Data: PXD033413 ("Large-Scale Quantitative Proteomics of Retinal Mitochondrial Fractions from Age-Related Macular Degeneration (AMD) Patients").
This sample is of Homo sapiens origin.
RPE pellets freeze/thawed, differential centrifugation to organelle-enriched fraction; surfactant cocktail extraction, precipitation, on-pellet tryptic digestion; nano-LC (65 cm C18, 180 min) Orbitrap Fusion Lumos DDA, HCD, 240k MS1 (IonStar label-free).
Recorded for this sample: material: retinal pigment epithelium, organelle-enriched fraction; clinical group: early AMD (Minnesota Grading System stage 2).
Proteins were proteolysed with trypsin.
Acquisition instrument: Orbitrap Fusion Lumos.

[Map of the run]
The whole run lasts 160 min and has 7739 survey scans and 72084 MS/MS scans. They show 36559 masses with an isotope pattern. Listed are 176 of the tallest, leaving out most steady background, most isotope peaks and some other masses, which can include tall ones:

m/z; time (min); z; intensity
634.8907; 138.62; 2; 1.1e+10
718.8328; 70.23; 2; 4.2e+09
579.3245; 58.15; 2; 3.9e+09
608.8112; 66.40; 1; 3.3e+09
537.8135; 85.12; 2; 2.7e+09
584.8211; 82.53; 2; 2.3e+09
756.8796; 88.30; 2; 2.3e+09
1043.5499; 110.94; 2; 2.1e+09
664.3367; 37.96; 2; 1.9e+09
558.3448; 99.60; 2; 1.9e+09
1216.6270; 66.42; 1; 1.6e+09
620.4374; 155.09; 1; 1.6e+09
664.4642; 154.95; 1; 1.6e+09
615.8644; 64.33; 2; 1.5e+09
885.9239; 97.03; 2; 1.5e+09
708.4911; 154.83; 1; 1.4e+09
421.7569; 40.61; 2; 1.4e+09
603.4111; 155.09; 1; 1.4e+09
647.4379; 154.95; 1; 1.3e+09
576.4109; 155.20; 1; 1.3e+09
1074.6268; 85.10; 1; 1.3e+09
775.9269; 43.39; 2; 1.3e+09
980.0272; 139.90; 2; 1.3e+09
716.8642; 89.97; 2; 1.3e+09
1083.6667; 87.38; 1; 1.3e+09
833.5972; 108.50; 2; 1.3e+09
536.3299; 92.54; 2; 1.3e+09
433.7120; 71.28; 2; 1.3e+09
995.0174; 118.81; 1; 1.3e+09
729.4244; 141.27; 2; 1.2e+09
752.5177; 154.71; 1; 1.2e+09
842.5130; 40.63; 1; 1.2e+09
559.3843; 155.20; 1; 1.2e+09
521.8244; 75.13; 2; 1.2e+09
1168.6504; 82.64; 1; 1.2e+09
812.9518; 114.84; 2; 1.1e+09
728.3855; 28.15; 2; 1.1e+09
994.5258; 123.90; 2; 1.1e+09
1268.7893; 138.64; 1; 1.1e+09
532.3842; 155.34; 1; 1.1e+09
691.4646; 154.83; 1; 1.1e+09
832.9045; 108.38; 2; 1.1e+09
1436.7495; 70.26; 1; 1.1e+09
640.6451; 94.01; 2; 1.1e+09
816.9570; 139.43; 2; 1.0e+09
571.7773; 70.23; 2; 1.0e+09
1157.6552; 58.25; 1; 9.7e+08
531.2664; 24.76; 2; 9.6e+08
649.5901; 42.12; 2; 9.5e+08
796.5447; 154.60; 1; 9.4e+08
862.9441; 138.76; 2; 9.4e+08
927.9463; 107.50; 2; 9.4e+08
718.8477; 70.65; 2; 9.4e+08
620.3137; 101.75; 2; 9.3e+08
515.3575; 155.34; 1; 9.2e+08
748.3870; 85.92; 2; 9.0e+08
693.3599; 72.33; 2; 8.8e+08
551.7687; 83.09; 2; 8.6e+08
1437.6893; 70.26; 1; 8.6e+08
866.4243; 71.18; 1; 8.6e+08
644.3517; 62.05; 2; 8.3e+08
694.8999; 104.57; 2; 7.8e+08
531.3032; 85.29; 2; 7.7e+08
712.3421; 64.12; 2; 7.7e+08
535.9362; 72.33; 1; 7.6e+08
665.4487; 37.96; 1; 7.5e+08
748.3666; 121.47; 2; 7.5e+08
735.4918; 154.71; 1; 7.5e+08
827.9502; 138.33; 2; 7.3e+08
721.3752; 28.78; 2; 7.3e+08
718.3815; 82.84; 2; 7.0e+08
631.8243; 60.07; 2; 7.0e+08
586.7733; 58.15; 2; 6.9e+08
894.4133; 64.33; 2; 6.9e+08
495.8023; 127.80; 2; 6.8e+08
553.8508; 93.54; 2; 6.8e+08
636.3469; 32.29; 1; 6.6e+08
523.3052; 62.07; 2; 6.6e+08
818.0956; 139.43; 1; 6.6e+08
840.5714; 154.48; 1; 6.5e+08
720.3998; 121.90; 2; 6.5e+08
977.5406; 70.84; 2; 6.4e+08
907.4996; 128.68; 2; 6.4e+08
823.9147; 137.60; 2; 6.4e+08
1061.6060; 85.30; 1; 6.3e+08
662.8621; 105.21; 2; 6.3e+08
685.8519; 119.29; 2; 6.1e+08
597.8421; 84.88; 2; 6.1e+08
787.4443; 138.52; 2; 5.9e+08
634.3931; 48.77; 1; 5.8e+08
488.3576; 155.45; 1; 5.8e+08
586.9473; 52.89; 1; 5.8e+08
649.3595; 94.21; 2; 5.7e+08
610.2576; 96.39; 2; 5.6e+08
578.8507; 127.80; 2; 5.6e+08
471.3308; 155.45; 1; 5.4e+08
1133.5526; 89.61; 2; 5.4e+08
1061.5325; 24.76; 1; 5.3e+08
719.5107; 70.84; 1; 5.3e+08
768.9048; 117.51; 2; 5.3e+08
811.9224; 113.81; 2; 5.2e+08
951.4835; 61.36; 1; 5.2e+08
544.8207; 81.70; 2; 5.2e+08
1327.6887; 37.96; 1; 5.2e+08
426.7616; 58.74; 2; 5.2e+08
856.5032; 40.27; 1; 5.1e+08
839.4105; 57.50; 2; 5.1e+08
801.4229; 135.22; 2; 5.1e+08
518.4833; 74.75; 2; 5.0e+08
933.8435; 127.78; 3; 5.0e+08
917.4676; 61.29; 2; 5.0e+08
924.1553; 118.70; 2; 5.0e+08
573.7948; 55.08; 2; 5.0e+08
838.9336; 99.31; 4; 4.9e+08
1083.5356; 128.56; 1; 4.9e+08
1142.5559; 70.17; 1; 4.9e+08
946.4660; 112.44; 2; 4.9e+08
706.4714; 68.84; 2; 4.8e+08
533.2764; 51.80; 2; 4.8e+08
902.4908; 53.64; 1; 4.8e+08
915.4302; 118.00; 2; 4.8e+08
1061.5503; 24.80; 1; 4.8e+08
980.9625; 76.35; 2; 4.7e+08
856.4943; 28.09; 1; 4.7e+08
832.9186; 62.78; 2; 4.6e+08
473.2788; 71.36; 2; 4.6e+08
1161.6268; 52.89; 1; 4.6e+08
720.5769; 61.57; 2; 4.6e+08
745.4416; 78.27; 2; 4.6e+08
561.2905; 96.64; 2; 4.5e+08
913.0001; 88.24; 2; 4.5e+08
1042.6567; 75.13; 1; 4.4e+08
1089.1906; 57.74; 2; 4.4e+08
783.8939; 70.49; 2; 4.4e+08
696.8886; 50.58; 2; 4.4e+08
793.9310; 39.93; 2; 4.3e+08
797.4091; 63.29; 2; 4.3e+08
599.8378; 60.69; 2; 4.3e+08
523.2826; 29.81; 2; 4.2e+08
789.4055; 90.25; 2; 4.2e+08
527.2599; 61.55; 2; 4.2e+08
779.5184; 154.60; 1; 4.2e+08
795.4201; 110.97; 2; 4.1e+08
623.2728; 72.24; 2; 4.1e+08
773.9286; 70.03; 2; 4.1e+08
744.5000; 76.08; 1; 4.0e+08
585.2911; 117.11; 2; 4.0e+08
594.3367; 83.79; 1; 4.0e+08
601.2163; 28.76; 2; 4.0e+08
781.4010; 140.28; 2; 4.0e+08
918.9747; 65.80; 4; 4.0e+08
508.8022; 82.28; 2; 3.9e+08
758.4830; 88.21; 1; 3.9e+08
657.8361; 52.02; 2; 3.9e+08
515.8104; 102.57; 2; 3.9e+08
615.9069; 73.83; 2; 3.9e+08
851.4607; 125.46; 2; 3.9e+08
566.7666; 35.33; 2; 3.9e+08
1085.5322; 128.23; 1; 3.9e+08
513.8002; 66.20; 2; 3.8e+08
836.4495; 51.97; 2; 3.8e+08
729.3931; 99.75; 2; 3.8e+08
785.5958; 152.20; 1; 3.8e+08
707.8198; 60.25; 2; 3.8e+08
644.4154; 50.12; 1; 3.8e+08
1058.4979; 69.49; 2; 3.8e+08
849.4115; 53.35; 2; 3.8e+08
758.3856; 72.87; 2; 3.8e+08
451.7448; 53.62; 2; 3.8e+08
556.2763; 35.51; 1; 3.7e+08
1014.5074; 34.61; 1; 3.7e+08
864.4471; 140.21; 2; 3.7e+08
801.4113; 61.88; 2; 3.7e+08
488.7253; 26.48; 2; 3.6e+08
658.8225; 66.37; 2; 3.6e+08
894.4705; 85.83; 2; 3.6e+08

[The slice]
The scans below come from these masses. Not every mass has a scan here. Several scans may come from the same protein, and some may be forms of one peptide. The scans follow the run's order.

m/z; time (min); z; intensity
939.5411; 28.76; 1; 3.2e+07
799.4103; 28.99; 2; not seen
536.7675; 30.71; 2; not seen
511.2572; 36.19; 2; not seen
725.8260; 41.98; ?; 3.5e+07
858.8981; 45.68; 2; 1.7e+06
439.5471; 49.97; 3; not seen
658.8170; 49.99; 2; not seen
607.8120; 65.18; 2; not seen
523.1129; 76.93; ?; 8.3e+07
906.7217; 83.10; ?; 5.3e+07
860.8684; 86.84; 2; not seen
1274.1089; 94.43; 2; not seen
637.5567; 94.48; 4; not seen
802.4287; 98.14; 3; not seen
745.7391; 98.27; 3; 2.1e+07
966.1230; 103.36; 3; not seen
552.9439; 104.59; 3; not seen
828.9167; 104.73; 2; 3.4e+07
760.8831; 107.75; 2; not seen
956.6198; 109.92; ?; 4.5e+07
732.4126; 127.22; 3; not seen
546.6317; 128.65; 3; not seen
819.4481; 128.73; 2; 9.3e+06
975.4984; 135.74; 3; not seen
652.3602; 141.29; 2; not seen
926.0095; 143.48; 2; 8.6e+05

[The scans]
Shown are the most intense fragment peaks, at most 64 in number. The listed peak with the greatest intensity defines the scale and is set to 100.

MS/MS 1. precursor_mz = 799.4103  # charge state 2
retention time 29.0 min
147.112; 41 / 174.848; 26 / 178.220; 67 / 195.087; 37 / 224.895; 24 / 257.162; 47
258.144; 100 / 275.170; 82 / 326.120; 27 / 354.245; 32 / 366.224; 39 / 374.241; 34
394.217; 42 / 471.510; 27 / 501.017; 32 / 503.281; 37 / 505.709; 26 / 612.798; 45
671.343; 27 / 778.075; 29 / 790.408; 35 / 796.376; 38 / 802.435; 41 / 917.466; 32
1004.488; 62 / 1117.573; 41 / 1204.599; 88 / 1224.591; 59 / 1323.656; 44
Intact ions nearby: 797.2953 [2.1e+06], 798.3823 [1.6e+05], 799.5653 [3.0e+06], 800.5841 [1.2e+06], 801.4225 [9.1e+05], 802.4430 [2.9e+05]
Annotated peaks:
ion	m/z
y1	147.112
y2	275.170
y3	374.241
y4	503.281
y7	802.435
y8	917.466
y9	1004.488
y10	1117.573
y11	1204.599
y12^2	671.343
b3	257.162
b4	394.217
b12	1224.591
b12^2	612.798
b13	1323.656
y2-NH3	258.144
a4	366.224
p-H2O^2	790.408
int. GH	195.087
Rank 1: AKGHSLSDGLEEVQK
Certainty: secure, 99%
Source protein: Metaxin-2 (MTX2, O75431)

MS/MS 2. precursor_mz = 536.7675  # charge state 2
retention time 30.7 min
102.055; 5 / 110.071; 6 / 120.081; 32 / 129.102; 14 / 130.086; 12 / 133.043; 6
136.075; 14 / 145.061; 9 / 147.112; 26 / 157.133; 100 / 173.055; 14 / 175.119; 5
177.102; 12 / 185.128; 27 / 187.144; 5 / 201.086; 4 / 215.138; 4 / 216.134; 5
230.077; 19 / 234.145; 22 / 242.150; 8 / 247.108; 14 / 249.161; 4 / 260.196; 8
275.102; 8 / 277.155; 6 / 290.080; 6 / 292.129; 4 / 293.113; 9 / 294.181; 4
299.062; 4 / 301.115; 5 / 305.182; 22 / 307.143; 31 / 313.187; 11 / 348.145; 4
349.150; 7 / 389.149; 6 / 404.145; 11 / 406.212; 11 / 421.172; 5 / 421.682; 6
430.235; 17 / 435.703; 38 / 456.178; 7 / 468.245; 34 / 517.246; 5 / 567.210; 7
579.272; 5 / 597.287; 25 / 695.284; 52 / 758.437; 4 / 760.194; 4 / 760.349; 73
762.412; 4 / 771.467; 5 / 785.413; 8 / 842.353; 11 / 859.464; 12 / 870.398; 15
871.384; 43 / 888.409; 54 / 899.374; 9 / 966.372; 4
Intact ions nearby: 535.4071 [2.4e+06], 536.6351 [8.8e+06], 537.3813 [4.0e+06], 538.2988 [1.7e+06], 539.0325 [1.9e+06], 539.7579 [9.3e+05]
Annotated peaks:
ion	m/z
y1	147.112
y2	234.145
y3	305.182
y4	468.245
y5	597.287
y6	760.349
y7	888.409
b2	185.128
b3	313.187
y1-H2O	129.102
y1-NH3	130.086
y2-H2O	216.134
y5-H2O	579.272
y7-H2O	870.398
y7-NH3	871.384
y7-H2O^2	435.703
a2	157.133
int. LQ	242.150
int. YE-H2O	275.102
int. QY	292.129
int. YE	293.113
int. QYE	421.172
int. YEY	456.178
immonium E	102.055
immonium Y	136.075
Rank 1: ALQYEYASK
Certainty: secure, 99%
Source protein: Inactive hydroxysteroid dehydrogenase-like protein 1 (HSDL1, Q3SXM5)

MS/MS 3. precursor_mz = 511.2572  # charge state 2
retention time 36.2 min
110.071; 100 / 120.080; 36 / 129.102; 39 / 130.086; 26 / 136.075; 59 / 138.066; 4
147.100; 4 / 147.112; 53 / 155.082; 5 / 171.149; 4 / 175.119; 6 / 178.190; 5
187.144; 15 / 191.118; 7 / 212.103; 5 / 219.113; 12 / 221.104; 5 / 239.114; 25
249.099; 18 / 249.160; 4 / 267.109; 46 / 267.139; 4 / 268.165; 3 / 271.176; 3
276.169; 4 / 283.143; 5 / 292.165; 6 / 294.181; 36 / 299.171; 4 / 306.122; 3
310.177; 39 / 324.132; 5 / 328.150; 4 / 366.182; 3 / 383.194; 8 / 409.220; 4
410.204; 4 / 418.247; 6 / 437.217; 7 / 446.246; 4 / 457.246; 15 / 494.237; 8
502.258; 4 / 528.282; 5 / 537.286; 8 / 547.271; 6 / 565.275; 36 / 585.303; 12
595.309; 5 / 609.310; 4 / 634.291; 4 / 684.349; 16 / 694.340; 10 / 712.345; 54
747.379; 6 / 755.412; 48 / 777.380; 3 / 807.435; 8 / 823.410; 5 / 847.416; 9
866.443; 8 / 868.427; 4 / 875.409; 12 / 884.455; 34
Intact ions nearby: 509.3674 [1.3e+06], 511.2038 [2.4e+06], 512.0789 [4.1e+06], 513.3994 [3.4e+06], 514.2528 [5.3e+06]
Annotated peaks:
ion	m/z
y1	147.112
y2	310.177
y3	457.246
y4	528.282
y5	585.303
y7	755.412
y8	884.455
b2	267.109
b3	324.132
b4	437.217
b4^2	219.113
b5	494.237
b6	565.275
b6^2	283.143
b7	712.345
b8	875.409
y1-H2O	129.102
y1-NH3	130.086
y2-H2O	292.165
y8-H2O	866.443
b2-H2O	249.099
b3-H2O	306.122
b6-H2O	547.271
b7-H2O	694.340
a2	239.114
a4	409.220
a7	684.349
a8	847.416
p-H2O^2	502.258
int. GLGA	299.171
immonium H	110.071
immonium F	120.080
immonium Y	136.075
Rank 1: HEGLGAFYK
Certainty: secure, 99%
Source protein: Mitochondrial adenyl nucleotide antiporter SLC25A24 (SLC25A24, Q6NUK1)

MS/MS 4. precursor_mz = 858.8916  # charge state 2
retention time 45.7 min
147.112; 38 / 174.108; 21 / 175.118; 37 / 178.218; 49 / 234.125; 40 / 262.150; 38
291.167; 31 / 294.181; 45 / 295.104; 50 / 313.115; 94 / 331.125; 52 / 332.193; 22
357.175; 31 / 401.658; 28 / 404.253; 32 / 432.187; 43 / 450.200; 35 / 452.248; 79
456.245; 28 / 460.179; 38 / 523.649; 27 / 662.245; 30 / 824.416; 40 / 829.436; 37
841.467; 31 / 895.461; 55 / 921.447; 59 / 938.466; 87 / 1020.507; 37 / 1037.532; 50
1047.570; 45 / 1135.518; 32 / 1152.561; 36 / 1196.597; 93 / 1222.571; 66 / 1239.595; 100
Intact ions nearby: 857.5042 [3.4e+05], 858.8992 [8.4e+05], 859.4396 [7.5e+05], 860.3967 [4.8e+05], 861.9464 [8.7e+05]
Annotated peaks:
ion	m/z
y1	147.112
y2	294.181
y4	452.248
y7	824.416
y8	938.466
y9	1037.532
y10	1152.561
y11	1239.595
b3	331.125
y8-NH3	921.447
y9-NH3	1020.507
y10-NH3	1135.518
y11-NH3	1222.571
b3-H2O	313.115
b4-H2O	460.179
b6-H2O	662.245
Rank 1: ESNFSDVNTNR[+0.9840]SAFK
Certainty: probable, 95%
Source protein: G-protein coupled receptor-associated protein LMBRD2 (LMBRD2, Q68DH5)

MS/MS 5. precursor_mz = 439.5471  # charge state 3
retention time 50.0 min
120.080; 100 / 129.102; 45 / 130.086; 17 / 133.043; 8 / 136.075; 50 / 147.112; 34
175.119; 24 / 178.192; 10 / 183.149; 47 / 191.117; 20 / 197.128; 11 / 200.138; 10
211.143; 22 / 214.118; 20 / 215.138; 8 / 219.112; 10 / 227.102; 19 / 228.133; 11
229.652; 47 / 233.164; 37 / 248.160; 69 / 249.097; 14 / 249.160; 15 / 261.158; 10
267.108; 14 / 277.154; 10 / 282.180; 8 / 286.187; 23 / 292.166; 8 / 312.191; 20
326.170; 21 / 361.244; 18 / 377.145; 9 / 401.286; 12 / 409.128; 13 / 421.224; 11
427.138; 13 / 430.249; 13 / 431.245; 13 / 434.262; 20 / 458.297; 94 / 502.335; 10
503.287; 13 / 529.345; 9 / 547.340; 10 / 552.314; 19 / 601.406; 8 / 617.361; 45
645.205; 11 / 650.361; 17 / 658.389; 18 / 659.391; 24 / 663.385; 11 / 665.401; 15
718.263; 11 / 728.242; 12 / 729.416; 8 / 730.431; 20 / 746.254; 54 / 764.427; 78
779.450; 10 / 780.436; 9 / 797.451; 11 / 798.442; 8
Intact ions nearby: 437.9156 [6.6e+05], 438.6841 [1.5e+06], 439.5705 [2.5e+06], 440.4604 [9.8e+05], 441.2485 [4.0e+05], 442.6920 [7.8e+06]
Annotated peaks:
ion	m/z
y1	147.112
y2	248.160
y3	361.244
y4	458.297
y4^2	229.652
b2	267.108
b3	427.138
b6	746.254
y1-H2O	129.102
y1-NH3	130.086
b2-H2O	249.097
b3-H2O	409.128
b6-H2O	728.242
a6	718.263
int. PIT	312.191
immonium F	120.080
immonium C(cam)	133.043
Rank 1: EHC[+57.0215]FDGIPITK
Certainty: secure, 99%
Source protein: Coronin-2B (CORO2B, Q9UQ03)

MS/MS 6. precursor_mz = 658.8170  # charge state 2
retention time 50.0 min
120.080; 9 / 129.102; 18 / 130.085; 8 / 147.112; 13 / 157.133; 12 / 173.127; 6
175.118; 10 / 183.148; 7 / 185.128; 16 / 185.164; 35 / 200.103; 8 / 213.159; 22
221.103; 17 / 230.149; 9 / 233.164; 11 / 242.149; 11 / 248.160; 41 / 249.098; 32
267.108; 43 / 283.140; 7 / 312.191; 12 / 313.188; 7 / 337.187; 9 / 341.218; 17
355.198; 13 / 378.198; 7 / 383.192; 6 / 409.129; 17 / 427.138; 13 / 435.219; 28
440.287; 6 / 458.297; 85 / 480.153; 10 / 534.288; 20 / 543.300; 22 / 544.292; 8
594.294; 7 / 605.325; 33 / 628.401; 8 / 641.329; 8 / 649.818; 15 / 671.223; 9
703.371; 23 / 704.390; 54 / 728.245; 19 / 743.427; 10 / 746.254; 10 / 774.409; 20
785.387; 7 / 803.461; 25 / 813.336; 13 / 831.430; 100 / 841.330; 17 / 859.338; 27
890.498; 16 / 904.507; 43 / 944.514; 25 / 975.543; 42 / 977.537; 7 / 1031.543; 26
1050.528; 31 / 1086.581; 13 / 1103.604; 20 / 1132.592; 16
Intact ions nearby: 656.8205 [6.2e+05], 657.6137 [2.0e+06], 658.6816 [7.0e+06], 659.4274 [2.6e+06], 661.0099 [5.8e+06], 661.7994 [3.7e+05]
Same neutral mass as scan 5, in a different charge state and at about the same time. The peaks in common include scan 5's b2, b3, b6, y1, y2 and y4.
Annotated peaks:
ion	m/z
y1	147.112
y2	248.160
y4	458.297
y6	628.401
y7	743.427
y8	890.498
y9	1050.528
y10^2	594.294
b2	267.108
b3	427.138
b6	746.254
b7	859.338
y1-H2O	129.102
y1-NH3	130.085
y2-H2O	230.149
y4-H2O	440.287
b2-H2O	249.098
b3-H2O	409.129
b5-H2O	671.223
b6-H2O	728.245
b7-H2O	841.330
p-H2O^2	649.818
int. PIT	312.191
int. DGIP	383.192
int. C[+57.0215]FDG	480.153
immonium F	120.080
Rank 1: EHC[+57.0215]FDGIPITK
Certainty: secure, 99%
Source protein: Coronin-2B (CORO2B, Q9UQ03)
Apparently also in the isolation window: VLQATVVAVGSGSK/2 at m/z 658.38, with b2 213.159, b3 341.218, y4 378.198, y5 435.219, y6 534.288, y7 605.325, y8 704.390, y9 803.461, y10 904.507, y11 975.543, y12 1103.604

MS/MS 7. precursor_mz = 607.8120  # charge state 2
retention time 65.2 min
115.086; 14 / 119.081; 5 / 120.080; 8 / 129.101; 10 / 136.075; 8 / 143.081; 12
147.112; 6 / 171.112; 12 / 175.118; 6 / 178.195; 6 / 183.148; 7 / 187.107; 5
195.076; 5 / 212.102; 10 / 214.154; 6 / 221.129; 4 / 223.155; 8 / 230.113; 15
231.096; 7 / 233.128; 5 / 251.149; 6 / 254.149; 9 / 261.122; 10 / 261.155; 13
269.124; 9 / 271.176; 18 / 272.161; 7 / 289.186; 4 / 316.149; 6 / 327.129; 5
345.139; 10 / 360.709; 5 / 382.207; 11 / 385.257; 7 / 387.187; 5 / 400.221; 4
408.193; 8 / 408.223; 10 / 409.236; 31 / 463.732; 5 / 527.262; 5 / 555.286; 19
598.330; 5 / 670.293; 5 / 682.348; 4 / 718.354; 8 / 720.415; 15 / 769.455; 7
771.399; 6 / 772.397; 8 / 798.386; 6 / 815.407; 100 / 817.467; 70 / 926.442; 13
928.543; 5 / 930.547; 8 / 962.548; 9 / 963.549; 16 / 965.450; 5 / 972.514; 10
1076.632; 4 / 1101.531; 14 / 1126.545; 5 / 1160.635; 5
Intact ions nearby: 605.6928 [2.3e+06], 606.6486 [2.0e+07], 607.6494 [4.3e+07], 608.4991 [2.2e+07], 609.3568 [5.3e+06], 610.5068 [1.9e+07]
Annotated peaks:
ion	m/z
y1	147.112
y2	261.155
y3	408.223
y4	555.286
y5	718.354
y6	815.407
y9	1101.531
b2	171.112
b3	272.161
b4	400.221
y1-H2O	129.101
y6-NH3	798.386
y7-NH3	926.442
b3-H2O	254.149
b4-H2O	382.207
int. PYF	408.193
immonium F	120.080
immonium Y	136.075
Rank 1: LGTQPYFFNK
Certainty: secure, 99%
Source protein: Metaxin-2 (MTX2, O75431)
Apparently also in the isolation window: AASDIAMTELPPTHPIR/3 at m/z 607.32, with b2 143.081, y1 175.118, b3 230.113, b4 345.139, y3 385.257, y6 720.415, y7 817.467, y8 930.547, y10 1160.635

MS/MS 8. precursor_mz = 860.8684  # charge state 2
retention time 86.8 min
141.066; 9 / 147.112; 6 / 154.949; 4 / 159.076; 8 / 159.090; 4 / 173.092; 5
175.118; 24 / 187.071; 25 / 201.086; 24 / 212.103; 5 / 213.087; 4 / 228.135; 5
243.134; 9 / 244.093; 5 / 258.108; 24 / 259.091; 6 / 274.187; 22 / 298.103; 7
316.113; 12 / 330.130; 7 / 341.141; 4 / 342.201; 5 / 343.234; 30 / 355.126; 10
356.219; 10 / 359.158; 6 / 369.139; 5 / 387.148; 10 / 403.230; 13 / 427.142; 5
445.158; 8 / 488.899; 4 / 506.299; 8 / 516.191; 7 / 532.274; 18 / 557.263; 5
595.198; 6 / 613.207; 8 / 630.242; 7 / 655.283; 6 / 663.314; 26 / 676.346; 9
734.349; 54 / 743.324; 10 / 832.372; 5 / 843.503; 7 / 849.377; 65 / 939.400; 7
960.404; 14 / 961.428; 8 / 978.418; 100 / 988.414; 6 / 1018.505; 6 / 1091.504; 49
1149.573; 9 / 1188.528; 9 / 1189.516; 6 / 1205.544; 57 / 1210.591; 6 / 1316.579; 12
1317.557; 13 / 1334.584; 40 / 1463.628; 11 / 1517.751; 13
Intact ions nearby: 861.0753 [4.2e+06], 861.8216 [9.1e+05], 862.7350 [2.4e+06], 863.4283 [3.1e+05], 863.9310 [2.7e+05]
Annotated peaks:
ion	m/z
y1	175.118
y2	274.187
y3	403.230
y4	532.274
y5	663.314
y6	734.349
y7	849.377
y8	978.418
y9	1091.504
y10	1205.544
y11	1334.584
y12	1463.628
b2	187.071
b3	258.108
b4	387.148
b5	516.191
b6	630.242
b7	743.324
y8-H2O	960.404
y10-NH3	1188.528
y11-H2O	1316.579
y11-NH3	1317.557
b4-H2O	369.139
b6-NH3	613.207
a2	159.076
a4	359.158
int. AE-CO	173.092
int. AE	201.086
int. NL	228.135
int. LE	243.134
int. EN	244.093
int. EE	259.091
int. DAE-H2O	298.103
int. DAE	316.113
int. AEE	330.130
int. DAEE	445.158
Rank 1: ADAEENLEDAMEEVR
Certainty: secure, 99%
Source protein: G-protein coupled receptor-associated protein LMBRD2 (LMBRD2, Q68DH5)

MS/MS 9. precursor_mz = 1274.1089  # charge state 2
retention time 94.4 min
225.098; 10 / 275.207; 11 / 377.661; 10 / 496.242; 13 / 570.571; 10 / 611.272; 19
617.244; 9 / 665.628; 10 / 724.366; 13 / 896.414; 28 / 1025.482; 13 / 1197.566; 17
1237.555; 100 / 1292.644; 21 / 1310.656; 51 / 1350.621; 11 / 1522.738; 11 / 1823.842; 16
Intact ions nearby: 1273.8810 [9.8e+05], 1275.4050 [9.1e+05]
Annotated peaks:
ion	m/z
y2	275.207
y8	1025.482
y10	1237.555
y11	1350.621
y16	1823.842
b2	225.098
b5	496.242
b6	611.272
b7	724.366
b9	896.414
b12	1197.566
b13	1310.656
b15	1522.738
b13-H2O	1292.644
Rank 1: HSTGIDIGDSLTIPDEFTEDEKK
Certainty: probable, 90%
Source protein: Mitochondrial adenyl nucleotide antiporter SLC25A24 (SLC25A24, Q6NUK1)

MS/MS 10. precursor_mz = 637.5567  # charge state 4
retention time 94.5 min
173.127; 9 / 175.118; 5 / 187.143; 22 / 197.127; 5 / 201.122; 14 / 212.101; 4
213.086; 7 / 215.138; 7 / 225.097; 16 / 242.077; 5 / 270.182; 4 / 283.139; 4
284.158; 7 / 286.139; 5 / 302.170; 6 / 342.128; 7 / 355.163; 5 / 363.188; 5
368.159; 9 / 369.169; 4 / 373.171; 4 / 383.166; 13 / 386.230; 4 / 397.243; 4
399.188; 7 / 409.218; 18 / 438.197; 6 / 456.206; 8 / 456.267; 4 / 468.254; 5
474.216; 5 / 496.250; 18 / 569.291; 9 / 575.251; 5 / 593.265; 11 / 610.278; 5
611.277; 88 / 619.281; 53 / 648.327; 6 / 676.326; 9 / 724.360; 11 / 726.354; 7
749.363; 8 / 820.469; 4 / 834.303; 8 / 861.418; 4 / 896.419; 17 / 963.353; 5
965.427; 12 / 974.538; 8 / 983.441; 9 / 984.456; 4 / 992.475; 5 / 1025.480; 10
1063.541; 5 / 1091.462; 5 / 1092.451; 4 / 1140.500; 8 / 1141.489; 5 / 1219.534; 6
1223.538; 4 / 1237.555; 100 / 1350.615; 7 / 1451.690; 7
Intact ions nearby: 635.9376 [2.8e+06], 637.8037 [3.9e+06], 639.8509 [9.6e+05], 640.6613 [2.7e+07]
Same neutral mass as scan 9, in a different charge state and at about the same time. Shared peaks include that scan's b2, b5, b6, b7, b9, y8 and y10.
Annotated peaks:
ion	m/z
y5	648.327
y6	749.363
y8	1025.480
y9	1140.500
y10	1237.555
y10^2	619.281
y12	1451.690
y12^2	726.354
b2	225.097
b4	383.166
b5	496.250
b6	611.277
b7	724.360
b9	896.419
b10	983.441
y10-H2O	1219.534
y10-H2O^2	610.278
b6-H2O	593.265
b10-H2O	965.427
a5	468.254
int. SL-CO	173.127
int. LT-CO	187.143
int. LT-H2O	197.127
int. SL	201.122
int. PD	213.086
int. LT	215.138
int. SLT-H2O	284.158
int. GID	286.139
int. SLT	302.170
int. PDE	342.128
int. DEK-H2O	355.163
int. DEK	373.171
Rank 1: HSTGIDIGDSLTIPDEFTEDEKK
Certainty: secure, 99%
Source protein: Mitochondrial adenyl nucleotide antiporter SLC25A24 (SLC25A24, Q6NUK1)

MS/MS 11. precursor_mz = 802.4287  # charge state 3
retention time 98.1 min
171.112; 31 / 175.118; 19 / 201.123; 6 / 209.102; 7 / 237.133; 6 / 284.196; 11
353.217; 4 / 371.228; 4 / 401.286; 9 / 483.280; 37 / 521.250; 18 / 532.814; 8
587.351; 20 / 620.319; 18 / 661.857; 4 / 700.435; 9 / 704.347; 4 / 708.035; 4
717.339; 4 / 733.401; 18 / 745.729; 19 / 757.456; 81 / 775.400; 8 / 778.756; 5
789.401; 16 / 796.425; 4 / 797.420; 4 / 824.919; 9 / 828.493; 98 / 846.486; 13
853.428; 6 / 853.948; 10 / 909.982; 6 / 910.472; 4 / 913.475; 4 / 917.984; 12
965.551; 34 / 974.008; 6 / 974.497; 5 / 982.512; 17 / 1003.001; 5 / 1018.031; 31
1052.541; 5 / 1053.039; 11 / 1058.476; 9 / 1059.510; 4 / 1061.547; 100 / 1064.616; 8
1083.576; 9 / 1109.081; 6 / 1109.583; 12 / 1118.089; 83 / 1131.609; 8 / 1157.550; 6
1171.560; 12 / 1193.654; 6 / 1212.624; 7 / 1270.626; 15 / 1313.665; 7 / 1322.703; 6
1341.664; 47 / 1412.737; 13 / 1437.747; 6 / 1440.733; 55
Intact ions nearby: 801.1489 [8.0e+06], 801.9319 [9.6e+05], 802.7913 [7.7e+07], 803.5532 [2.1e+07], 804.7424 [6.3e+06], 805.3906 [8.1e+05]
Annotated peaks:
ion	m/z
y1	175.118
y3	401.286
y5	587.351
y6	700.435
y7	757.456
y8	828.493
y9	965.551
y9^2	483.280
y10	1064.616
y10^2	532.814
y11	1193.654
y12	1322.703
y12^2	661.857
y14^2	797.420
y16^2	917.984
y17^2	982.512
y18^2	1018.031
y19^2	1061.547
y19^3	708.035
y20^2	1118.089
y20^3	745.729
y21^3	778.756
b2	171.112
b3	284.196
b4	371.228
b10	1083.576
b11	1212.624
b12	1341.664
b13	1440.733
b14^2	789.401
b15^2	824.919
b16^2	853.428
b19^2	1003.001
y17-NH3^2	974.008
y19-H2O^2	1052.541
y19-NH3^2	1053.039
y20-H2O^2	1109.081
y20-NH3^2	1109.583
b4-H2O	353.217
a12	1313.665
a13	1412.737
p-H2O^3	796.425
int. LS	201.123
int. HA	209.102
int. VH	237.133
Rank 1: AVLSAEQLRDEEVHAGLGELLR
Certainty: secure, 99%
Source protein: Serpin H1 (SERPINH1, P50454)
Apparently also in the isolation window: AMQDAEVSKSDIGEVILVGGMTR/3 at m/z 802.74, with y5 521.250, y6 620.319, y7 733.401, y8 846.486

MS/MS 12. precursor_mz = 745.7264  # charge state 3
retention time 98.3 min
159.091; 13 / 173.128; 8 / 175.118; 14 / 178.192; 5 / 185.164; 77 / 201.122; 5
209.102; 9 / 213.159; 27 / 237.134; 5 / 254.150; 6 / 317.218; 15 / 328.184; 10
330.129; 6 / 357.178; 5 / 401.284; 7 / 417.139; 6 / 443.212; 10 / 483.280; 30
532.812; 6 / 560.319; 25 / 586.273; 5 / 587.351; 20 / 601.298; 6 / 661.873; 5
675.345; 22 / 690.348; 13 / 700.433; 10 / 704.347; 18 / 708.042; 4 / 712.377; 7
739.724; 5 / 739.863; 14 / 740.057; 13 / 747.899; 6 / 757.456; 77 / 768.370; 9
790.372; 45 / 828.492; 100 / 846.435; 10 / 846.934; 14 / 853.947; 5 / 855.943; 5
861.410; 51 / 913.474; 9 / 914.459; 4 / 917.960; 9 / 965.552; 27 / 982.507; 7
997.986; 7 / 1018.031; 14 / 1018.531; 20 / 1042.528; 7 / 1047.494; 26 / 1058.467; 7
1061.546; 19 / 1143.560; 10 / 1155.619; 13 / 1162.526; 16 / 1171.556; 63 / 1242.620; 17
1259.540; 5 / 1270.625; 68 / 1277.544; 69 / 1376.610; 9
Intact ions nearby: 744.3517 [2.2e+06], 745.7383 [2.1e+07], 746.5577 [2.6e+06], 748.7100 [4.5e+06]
Compared with scan 11, this peptide measures about 170.11 Da lighter. Shared peaks include that scan's y7, y8, y9, y9^2, y10^2, y17^2, y18^2 and y19^2. Shifted by that mass: scan 11's b4 to 201.122 (b2 here), b10 to 913.474 (b8 here), b11 to 1042.528 (b9 here), b12 to 1171.556 (b10 here), b13 to 1270.625 (b11 here).
Annotated peaks:
ion	m/z
y1	175.118
y3	401.284
y5	587.351
y6	700.433
y7	757.456
y8	828.492
y9	965.552
y9^2	483.280
y10^2	532.812
y17^2	982.507
y18^2	1018.031
y19^2	1061.546
b2	201.122
b8	913.474
b9	1042.528
b10	1171.556
b10^2	586.273
b11	1270.625
b12^2	704.347
b13^2	739.863
b14^2	768.370
b17^2	917.960
b3-H2O	254.150
a2	173.128
a10	1143.560
p-H2O^3	739.724
p-NH3^3	740.057
int. HA	209.102
int. VH	237.134
int. GLGE	357.178
y18^2 isotope	1018.531
Rank 1: LSAEQLRDEEVHAGLGELLR
Certainty: secure, 99%
Source protein: Serpin H1 (SERPINH1, P50454)

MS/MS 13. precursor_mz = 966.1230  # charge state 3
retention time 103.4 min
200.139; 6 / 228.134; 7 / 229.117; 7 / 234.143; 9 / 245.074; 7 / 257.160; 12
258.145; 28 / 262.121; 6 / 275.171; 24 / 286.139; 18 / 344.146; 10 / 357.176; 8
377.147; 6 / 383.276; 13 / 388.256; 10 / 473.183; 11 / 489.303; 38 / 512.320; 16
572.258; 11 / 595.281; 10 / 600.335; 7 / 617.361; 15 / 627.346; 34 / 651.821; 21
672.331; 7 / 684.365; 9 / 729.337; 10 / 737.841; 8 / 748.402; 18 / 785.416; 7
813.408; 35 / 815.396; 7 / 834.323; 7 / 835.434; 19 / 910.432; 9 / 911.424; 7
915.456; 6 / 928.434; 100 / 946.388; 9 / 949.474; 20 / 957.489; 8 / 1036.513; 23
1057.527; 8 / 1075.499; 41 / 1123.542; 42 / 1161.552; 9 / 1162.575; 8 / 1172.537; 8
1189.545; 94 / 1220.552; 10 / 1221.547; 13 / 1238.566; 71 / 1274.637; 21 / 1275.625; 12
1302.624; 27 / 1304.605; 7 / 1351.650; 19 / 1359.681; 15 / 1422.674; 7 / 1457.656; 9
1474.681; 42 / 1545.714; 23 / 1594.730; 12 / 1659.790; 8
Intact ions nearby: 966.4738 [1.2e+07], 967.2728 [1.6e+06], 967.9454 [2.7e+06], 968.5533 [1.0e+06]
Annotated peaks:
ion	m/z
y2	275.171
y3	388.256
y4	489.303
y5	617.361
y6	748.402
y7	835.434
y8	949.474
y9	1036.513
y10	1123.542
y11	1238.566
y12	1351.650
y13	1422.674
y15	1594.730
y17^2	911.424
b3	383.276
b4	512.320
b5	627.346
b6	684.365
b7	813.408
b8	928.434
b9	1075.499
b10	1189.545
b10^2	595.281
b11	1302.624
b11^2	651.821
b13	1474.681
b13^2	737.841
b14	1545.714
y2-H2O	257.160
y2-NH3	258.145
y5-NH3	600.335
y11-H2O	1220.552
y11-NH3	1221.547
b8-H2O	910.432
b13-NH3	1457.656
b13-NH3^2	729.337
a7	785.416
a10	1161.552
a11	1274.637
int. NL-CO	200.139
int. NL	228.134
int. LD	229.117
int. ED	245.074
int. LGD	286.139
int. LGDA	357.176
int. DFN	377.147
Rank 1: RLLEDGEDFNLGDALDSSNSMQTIQK
Certainty: secure, 99%
Source protein: Keratin, type I cytoskeletal 18 (KRT18, P05783) (or a close relative)

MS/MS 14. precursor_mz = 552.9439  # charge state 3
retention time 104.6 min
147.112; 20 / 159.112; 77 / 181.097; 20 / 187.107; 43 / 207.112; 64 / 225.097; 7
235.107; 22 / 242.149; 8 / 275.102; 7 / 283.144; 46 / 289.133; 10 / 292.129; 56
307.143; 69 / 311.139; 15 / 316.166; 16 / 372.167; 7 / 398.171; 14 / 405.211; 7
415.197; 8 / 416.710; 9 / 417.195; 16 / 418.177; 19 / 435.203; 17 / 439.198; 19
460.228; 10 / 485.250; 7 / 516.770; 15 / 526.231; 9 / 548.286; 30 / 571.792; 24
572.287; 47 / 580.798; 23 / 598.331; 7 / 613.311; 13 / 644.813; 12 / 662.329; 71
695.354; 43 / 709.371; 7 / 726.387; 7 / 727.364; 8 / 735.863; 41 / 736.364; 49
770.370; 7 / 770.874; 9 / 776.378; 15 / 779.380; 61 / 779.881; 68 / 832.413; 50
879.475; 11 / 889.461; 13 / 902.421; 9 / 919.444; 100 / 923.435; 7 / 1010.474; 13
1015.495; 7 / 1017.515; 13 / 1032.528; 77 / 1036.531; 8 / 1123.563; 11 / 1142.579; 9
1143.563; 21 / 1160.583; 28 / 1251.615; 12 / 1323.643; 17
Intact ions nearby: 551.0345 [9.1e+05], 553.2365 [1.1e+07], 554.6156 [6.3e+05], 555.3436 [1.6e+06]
Annotated peaks:
ion	m/z
y1	147.112
y2	307.143
y3	435.203
y4	548.286
y5	695.354
y6	832.413
y6^2	416.710
y7	919.444
y7^2	460.228
y8	1032.528
y8^2	516.770
y9	1160.583
y9^2	580.798
y10	1323.643
y10^2	662.329
y11^2	735.863
y12^2	779.380
b2	187.107
y2-H2O	289.133
y3-NH3	418.177
y7-NH3	902.421
y8-NH3	1015.495
y9-H2O	1142.579
y9-NH3	1143.563
y9-H2O^2	571.792
y9-NH3^2	572.287
y12-H2O^2	770.370
b3-H2O	316.166
a2	159.112
int. SF-CO	207.112
int. SH	225.097
int. SF	235.107
int. QL	242.149
int. FY-CO	283.144
int. YQ	292.129
int. FY	311.139
int. SHF	372.167
int. SFY	398.171
int. YQL	405.211
int. FYQ	439.198
int. LSHF	485.250
int. SFYQ	526.231
y11^2 isotope	736.364
y12-H2O^2 isotope	770.874
y12^2 isotope	779.881
Rank 1: VSFYQLSHFLQC[+57.0215]K
Certainty: secure, 99%
Source protein: Sarcoplasmic/endoplasmic reticulum calcium ATPase 2 (ATP2A2, P16615)

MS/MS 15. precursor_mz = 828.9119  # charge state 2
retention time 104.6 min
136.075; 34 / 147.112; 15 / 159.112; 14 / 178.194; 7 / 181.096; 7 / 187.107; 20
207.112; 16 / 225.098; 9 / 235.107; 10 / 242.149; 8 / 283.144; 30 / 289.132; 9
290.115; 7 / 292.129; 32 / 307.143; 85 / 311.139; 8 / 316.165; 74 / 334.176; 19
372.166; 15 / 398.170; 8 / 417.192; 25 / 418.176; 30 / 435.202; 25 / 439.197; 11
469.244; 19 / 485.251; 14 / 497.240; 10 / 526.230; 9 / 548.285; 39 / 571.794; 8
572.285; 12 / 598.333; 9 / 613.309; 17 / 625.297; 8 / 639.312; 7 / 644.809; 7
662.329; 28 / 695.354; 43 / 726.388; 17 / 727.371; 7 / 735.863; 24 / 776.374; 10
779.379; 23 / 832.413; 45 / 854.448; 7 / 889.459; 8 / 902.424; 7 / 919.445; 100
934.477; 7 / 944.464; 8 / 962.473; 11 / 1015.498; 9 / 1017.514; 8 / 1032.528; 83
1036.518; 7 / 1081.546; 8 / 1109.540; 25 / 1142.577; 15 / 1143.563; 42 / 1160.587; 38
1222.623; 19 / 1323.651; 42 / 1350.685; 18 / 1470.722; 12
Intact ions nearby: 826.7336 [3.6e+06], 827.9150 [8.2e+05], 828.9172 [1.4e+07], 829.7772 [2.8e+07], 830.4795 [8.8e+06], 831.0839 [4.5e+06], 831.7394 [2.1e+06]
Same neutral mass as scan 14, at another charge and at about the same time. The peaks in common include that scan's y6, y7, y8, y9, y10, y10^2, y11^2 and y12^2.
Annotated peaks:
ion	m/z
y1	147.112
y2	307.143
y3	435.202
y4	548.285
y5	695.354
y6	832.413
y7	919.445
y8	1032.528
y9	1160.587
y10	1323.651
y10^2	662.329
y11	1470.722
y11^2	735.863
y12^2	779.379
b2	187.107
b3	334.176
b4	497.240
b5	625.297
b8	962.473
b9	1109.540
b10	1222.623
b11	1350.685
y2-H2O	289.132
y2-NH3	290.115
y3-H2O	417.192
y3-NH3	418.176
y7-NH3	902.424
y8-NH3	1015.498
y9-H2O	1142.577
y9-NH3	1143.563
y9-H2O^2	571.794
y9-NH3^2	572.285
b3-H2O	316.165
b8-H2O	944.464
a2	159.112
a4	469.244
a8	934.477
a9	1081.546
int. SF-CO	207.112
int. SH	225.098
int. SF	235.107
int. QL	242.149
int. FY-CO	283.144
int. YQ	292.129
int. FY	311.139
int. SHF	372.166
int. SFY	398.170
int. FYQ	439.197
int. LSHF	485.251
int. SFYQ	526.230
immonium Y	136.075
Rank 1: VSFYQLSHFLQC[+57.0215]K
Certainty: secure, 99%
Source protein: Sarcoplasmic/endoplasmic reticulum calcium ATPase 2 (ATP2A2, P16615)

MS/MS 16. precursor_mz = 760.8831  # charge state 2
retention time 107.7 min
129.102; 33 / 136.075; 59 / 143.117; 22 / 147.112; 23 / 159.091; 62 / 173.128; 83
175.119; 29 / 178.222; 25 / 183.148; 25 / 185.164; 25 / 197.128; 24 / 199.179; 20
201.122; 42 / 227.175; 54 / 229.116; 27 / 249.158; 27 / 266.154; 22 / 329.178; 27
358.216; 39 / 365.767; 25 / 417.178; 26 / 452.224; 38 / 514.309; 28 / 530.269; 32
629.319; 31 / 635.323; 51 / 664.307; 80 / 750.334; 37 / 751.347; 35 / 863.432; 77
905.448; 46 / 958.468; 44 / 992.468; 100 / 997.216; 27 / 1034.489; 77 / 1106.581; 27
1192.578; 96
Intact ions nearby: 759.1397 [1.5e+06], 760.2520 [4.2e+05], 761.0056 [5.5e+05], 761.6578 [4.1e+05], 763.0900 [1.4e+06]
Annotated peaks: no ion series assigned
Rank 1: unknown

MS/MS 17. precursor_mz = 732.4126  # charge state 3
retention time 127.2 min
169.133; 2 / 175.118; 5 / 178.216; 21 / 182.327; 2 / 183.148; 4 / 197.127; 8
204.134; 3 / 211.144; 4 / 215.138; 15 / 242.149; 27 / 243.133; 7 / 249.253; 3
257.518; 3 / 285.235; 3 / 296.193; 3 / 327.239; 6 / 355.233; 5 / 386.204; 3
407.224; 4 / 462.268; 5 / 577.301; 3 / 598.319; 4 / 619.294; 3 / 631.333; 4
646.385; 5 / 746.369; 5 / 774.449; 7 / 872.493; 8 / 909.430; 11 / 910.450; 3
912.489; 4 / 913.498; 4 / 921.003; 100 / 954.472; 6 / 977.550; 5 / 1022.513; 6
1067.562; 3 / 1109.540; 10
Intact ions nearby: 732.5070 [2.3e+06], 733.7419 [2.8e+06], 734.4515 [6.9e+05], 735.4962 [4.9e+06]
Annotated peaks:
ion	m/z
y1	175.118
y4	462.268
y6	646.385
y7	774.449
y17^2	872.493
y18^2	921.003
y19^2	977.550
b3	242.149
b4	355.233
y18-NH3^2	912.489
a4	327.239
int. LP-CO	183.148
int. LP	211.144
Rank 1: AGLLPSGPRPGYAAIQALLSSR
Certainty: probable, 90%
Source protein: NADPH:adrenodoxin oxidoreductase, mitochondrial (FDXR, P22570)

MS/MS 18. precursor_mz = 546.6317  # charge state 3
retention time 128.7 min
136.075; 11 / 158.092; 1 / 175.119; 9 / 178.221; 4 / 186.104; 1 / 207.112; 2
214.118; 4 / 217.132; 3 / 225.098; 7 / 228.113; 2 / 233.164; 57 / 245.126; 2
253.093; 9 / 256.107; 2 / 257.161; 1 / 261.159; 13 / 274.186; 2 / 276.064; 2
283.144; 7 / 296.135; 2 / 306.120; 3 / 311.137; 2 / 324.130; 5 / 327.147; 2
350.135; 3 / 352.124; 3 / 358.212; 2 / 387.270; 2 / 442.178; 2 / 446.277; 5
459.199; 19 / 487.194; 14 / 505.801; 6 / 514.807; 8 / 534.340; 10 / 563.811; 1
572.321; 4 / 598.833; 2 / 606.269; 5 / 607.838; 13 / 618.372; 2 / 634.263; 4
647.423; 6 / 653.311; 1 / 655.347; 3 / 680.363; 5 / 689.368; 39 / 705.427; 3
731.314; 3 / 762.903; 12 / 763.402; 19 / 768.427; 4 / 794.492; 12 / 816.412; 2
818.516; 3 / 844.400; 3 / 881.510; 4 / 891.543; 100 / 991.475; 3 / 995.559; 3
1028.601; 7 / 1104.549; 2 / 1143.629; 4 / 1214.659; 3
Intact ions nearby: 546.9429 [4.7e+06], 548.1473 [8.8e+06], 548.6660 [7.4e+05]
Annotated peaks:
ion	m/z
y1	175.119
y2	274.186
y3	387.270
y4	534.340
y5	647.423
y6	794.492
y7	891.543
y7^2	446.277
y8	1028.601
y8^2	514.807
y9	1143.629
y9^2	572.321
y10	1214.659
y10^2	607.838
y11^2	689.368
y12^2	762.903
b2	261.159
b7	844.400
b8	991.475
b9	1104.549
y1-NH3	158.092
y2-NH3	257.161
y9-NH3^2	563.811
y10-H2O^2	598.833
y11-H2O^2	680.363
a2	233.164
int. PF-CO	217.132
int. DH-CO	225.098
int. PF	245.126
int. DH	253.093
int. FY-CO	283.144
int. FY	311.137
int. ADH	324.130
int. YAD	350.135
int. PFI	358.212
int. YADH	487.194
immonium Y	136.075
y12^2 isotope	763.402
Rank 1: LFYADHPFIFLVR
Certainty: secure, 99%
Source protein: Serpin H1 (SERPINH1, P50454)

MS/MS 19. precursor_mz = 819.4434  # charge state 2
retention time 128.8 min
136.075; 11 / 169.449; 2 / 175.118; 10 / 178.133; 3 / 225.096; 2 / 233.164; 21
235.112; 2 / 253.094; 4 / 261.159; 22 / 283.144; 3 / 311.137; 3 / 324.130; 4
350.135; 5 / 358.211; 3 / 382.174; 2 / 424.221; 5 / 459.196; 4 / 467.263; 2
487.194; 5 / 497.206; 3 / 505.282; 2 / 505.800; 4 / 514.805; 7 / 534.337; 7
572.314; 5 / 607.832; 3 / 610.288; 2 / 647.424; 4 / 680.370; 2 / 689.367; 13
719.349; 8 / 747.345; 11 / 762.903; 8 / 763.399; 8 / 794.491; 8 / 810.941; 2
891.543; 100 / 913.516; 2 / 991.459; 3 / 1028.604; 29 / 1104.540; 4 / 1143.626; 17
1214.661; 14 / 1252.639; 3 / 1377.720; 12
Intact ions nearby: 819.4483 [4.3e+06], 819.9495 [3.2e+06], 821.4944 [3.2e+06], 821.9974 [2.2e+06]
Same neutral mass as scan 18, at another charge and at about the same time. Shared peaks include that scan's y8, y8^2, y9, y9^2, y10, y10^2, y11^2 and y12^2.
Annotated peaks:
ion	m/z
y1	175.118
y4	534.337
y5	647.424
y6	794.491
y7	891.543
y8	1028.604
y8^2	514.805
y9	1143.626
y9^2	572.314
y10	1214.661
y10^2	607.832
y11	1377.720
y11^2	689.367
y12^2	762.903
b2	261.159
b3	424.221
b5	610.288
b6	747.345
b8	991.459
b9	1104.540
y11-H2O^2	680.370
a2	233.164
a6	719.349
p-NH3^2	810.941
int. DH-CO	225.096
int. DH	253.094
int. FY-CO	283.144
int. FY	311.137
int. ADH	324.130
int. YAD	350.135
int. PFI	358.211
int. FYA	382.174
int. YADH	487.194
int. PFIF	505.282
immonium Y	136.075
y12^2 isotope	763.399
Rank 1: LFYADHPFIFLVR
Certainty: secure, 99%
Source protein: Serpin H1 (SERPINH1, P50454)

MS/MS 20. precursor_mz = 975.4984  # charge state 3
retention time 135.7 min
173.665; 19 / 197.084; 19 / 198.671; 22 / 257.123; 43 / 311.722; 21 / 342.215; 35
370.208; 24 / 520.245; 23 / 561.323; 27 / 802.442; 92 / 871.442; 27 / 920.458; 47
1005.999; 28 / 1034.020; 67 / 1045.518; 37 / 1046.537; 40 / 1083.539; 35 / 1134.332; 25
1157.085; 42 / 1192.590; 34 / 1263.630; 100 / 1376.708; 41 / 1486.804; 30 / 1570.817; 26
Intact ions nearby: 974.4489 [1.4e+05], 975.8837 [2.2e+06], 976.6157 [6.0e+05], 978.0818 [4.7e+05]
Annotated peaks:
ion	m/z
y8	802.442
y10	1045.518
y11	1192.590
y12	1263.630
y13	1376.708
y15	1570.817
y18^2	920.458
y21^2	1034.020
y22^2	1083.539
y23^2	1157.085
b4	257.123
b5	370.208
a5	342.215
Rank 1: AAGGIELFVGGIGPDGHIAFNEPGSSLVSR
Certainty: probable, 90%
Source protein: Glucosamine-6-phosphate deaminase 1 (GNPDA1, P46926)

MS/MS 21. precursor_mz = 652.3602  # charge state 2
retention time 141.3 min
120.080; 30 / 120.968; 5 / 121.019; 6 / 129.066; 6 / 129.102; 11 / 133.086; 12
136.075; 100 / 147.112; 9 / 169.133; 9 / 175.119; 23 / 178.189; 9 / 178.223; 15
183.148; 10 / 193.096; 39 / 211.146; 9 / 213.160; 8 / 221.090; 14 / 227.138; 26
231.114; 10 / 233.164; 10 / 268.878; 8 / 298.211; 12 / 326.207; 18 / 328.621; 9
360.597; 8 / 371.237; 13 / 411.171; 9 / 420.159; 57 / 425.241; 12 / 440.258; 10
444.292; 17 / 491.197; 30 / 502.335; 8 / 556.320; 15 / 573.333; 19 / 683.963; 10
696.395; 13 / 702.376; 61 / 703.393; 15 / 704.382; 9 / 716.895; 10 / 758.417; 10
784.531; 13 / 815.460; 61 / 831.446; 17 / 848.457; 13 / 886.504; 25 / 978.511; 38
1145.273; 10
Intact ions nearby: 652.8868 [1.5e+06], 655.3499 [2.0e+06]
Annotated peaks:
ion	m/z
y1	175.119
y3	371.237
y5	556.320
y6	703.393
y7	831.446
y8	978.511
b2	227.138
b3	326.207
a3	298.211
immonium F	120.080
Rank 1: [+42.0106]-ALVFQFGQPVR
Certainty: secure, 99%
Source protein: Trafficking kinesin-binding protein 1 (TRAK1, Q9UPV9)

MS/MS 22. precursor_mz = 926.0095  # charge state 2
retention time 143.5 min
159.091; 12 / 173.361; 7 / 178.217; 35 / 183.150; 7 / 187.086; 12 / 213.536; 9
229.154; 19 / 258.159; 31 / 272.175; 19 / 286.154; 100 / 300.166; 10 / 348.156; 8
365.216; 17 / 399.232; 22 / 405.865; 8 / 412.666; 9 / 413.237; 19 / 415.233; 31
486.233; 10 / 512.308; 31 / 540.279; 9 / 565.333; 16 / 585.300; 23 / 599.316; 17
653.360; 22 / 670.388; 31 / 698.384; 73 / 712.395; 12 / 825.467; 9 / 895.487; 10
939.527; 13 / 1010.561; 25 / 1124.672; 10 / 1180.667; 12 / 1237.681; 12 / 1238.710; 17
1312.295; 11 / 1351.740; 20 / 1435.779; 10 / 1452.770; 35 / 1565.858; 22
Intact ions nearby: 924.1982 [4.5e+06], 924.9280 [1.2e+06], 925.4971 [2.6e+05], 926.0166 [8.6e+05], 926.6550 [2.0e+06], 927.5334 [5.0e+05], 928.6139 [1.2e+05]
Annotated peaks:
ion	m/z
y3	365.216
y5	565.333
y6	712.395
y7	825.467
y8	939.527
y9	1010.561
y11	1180.667
y12	1237.681
y13	1351.740
y14	1452.770
y15	1565.858
b2	286.154
b3	399.232
y14-NH3	1435.779
a2	258.159
int. WI-CO	272.175
int. WI	300.166
immonium W	159.091
Rank 1: VWITNGGLANIFTVFAK
Certainty: secure, 99%
Source protein: Complex I assembly factor ACAD9, mitochondrial (ACAD9, Q9H845)

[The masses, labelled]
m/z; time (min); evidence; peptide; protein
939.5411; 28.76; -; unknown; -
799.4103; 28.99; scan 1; AKGHSLSDGLEEVQK; MTX2
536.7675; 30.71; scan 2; ALQYEYASK; HSDL1
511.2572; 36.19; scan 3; HEGLGAFYK; SLC25A24
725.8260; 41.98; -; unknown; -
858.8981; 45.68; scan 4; ESNFSDVNTNR[+0.9840]SAFK; LMBRD2
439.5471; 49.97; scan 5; EHC[+57.0215]FDGIPITK; CORO2B
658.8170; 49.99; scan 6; EHC[+57.0215]FDGIPITK; CORO2B
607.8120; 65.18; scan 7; LGTQPYFFNK; MTX2
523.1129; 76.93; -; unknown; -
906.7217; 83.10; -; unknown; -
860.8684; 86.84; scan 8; ADAEENLEDAMEEVR; LMBRD2
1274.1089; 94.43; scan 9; HSTGIDIGDSLTIPDEFTEDEKK; SLC25A24
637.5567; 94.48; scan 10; HSTGIDIGDSLTIPDEFTEDEKK; SLC25A24
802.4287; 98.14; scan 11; AVLSAEQLRDEEVHAGLGELLR; SERPINH1
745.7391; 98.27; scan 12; LSAEQLRDEEVHAGLGELLR; SERPINH1
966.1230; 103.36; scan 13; RLLEDGEDFNLGDALDSSNSMQTIQK; KRT18 (or a close relative)
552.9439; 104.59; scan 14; VSFYQLSHFLQC[+57.0215]K; ATP2A2
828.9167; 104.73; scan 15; VSFYQLSHFLQC[+57.0215]K; ATP2A2
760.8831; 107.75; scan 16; unknown; -
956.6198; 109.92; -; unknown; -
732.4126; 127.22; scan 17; AGLLPSGPRPGYAAIQALLSSR; FDXR
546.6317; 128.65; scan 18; LFYADHPFIFLVR; SERPINH1
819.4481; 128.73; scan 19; LFYADHPFIFLVR; SERPINH1
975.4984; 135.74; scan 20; AAGGIELFVGGIGPDGHIAFNEPGSSLVSR; GNPDA1
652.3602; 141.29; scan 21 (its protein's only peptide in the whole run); [+42.0106]-ALVFQFGQPVR; TRAK1 (rests on one peptide)
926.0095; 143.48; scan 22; VWITNGGLANIFTVFAK; ACAD9

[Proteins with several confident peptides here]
- Scans 1 and 7: 2 peptides of Metaxin-2 (MTX2, O75431). These scans cover residues 94-108 and 197-206 of its 263 residues.
- Scans 3, 9 and 10: 2 peptides of Mitochondrial adenyl nucleotide antiporter SLC25A24 (SLC25A24, Q6NUK1). These scans cover residues 168-190 and 337-345 of its 477 residues.
- Scans 4 and 8: 2 peptides of G-protein coupled receptor-associated protein LMBRD2 (LMBRD2, Q68DH5). These scans cover residues 238-252 and 622-636 of its 695 residues.
- Scans 11, 12, 18 and 19: 3 peptides of Serpin H1 (SERPINH1, P50454). These scans cover residues 95-116 and 381-393 of its 418 residues.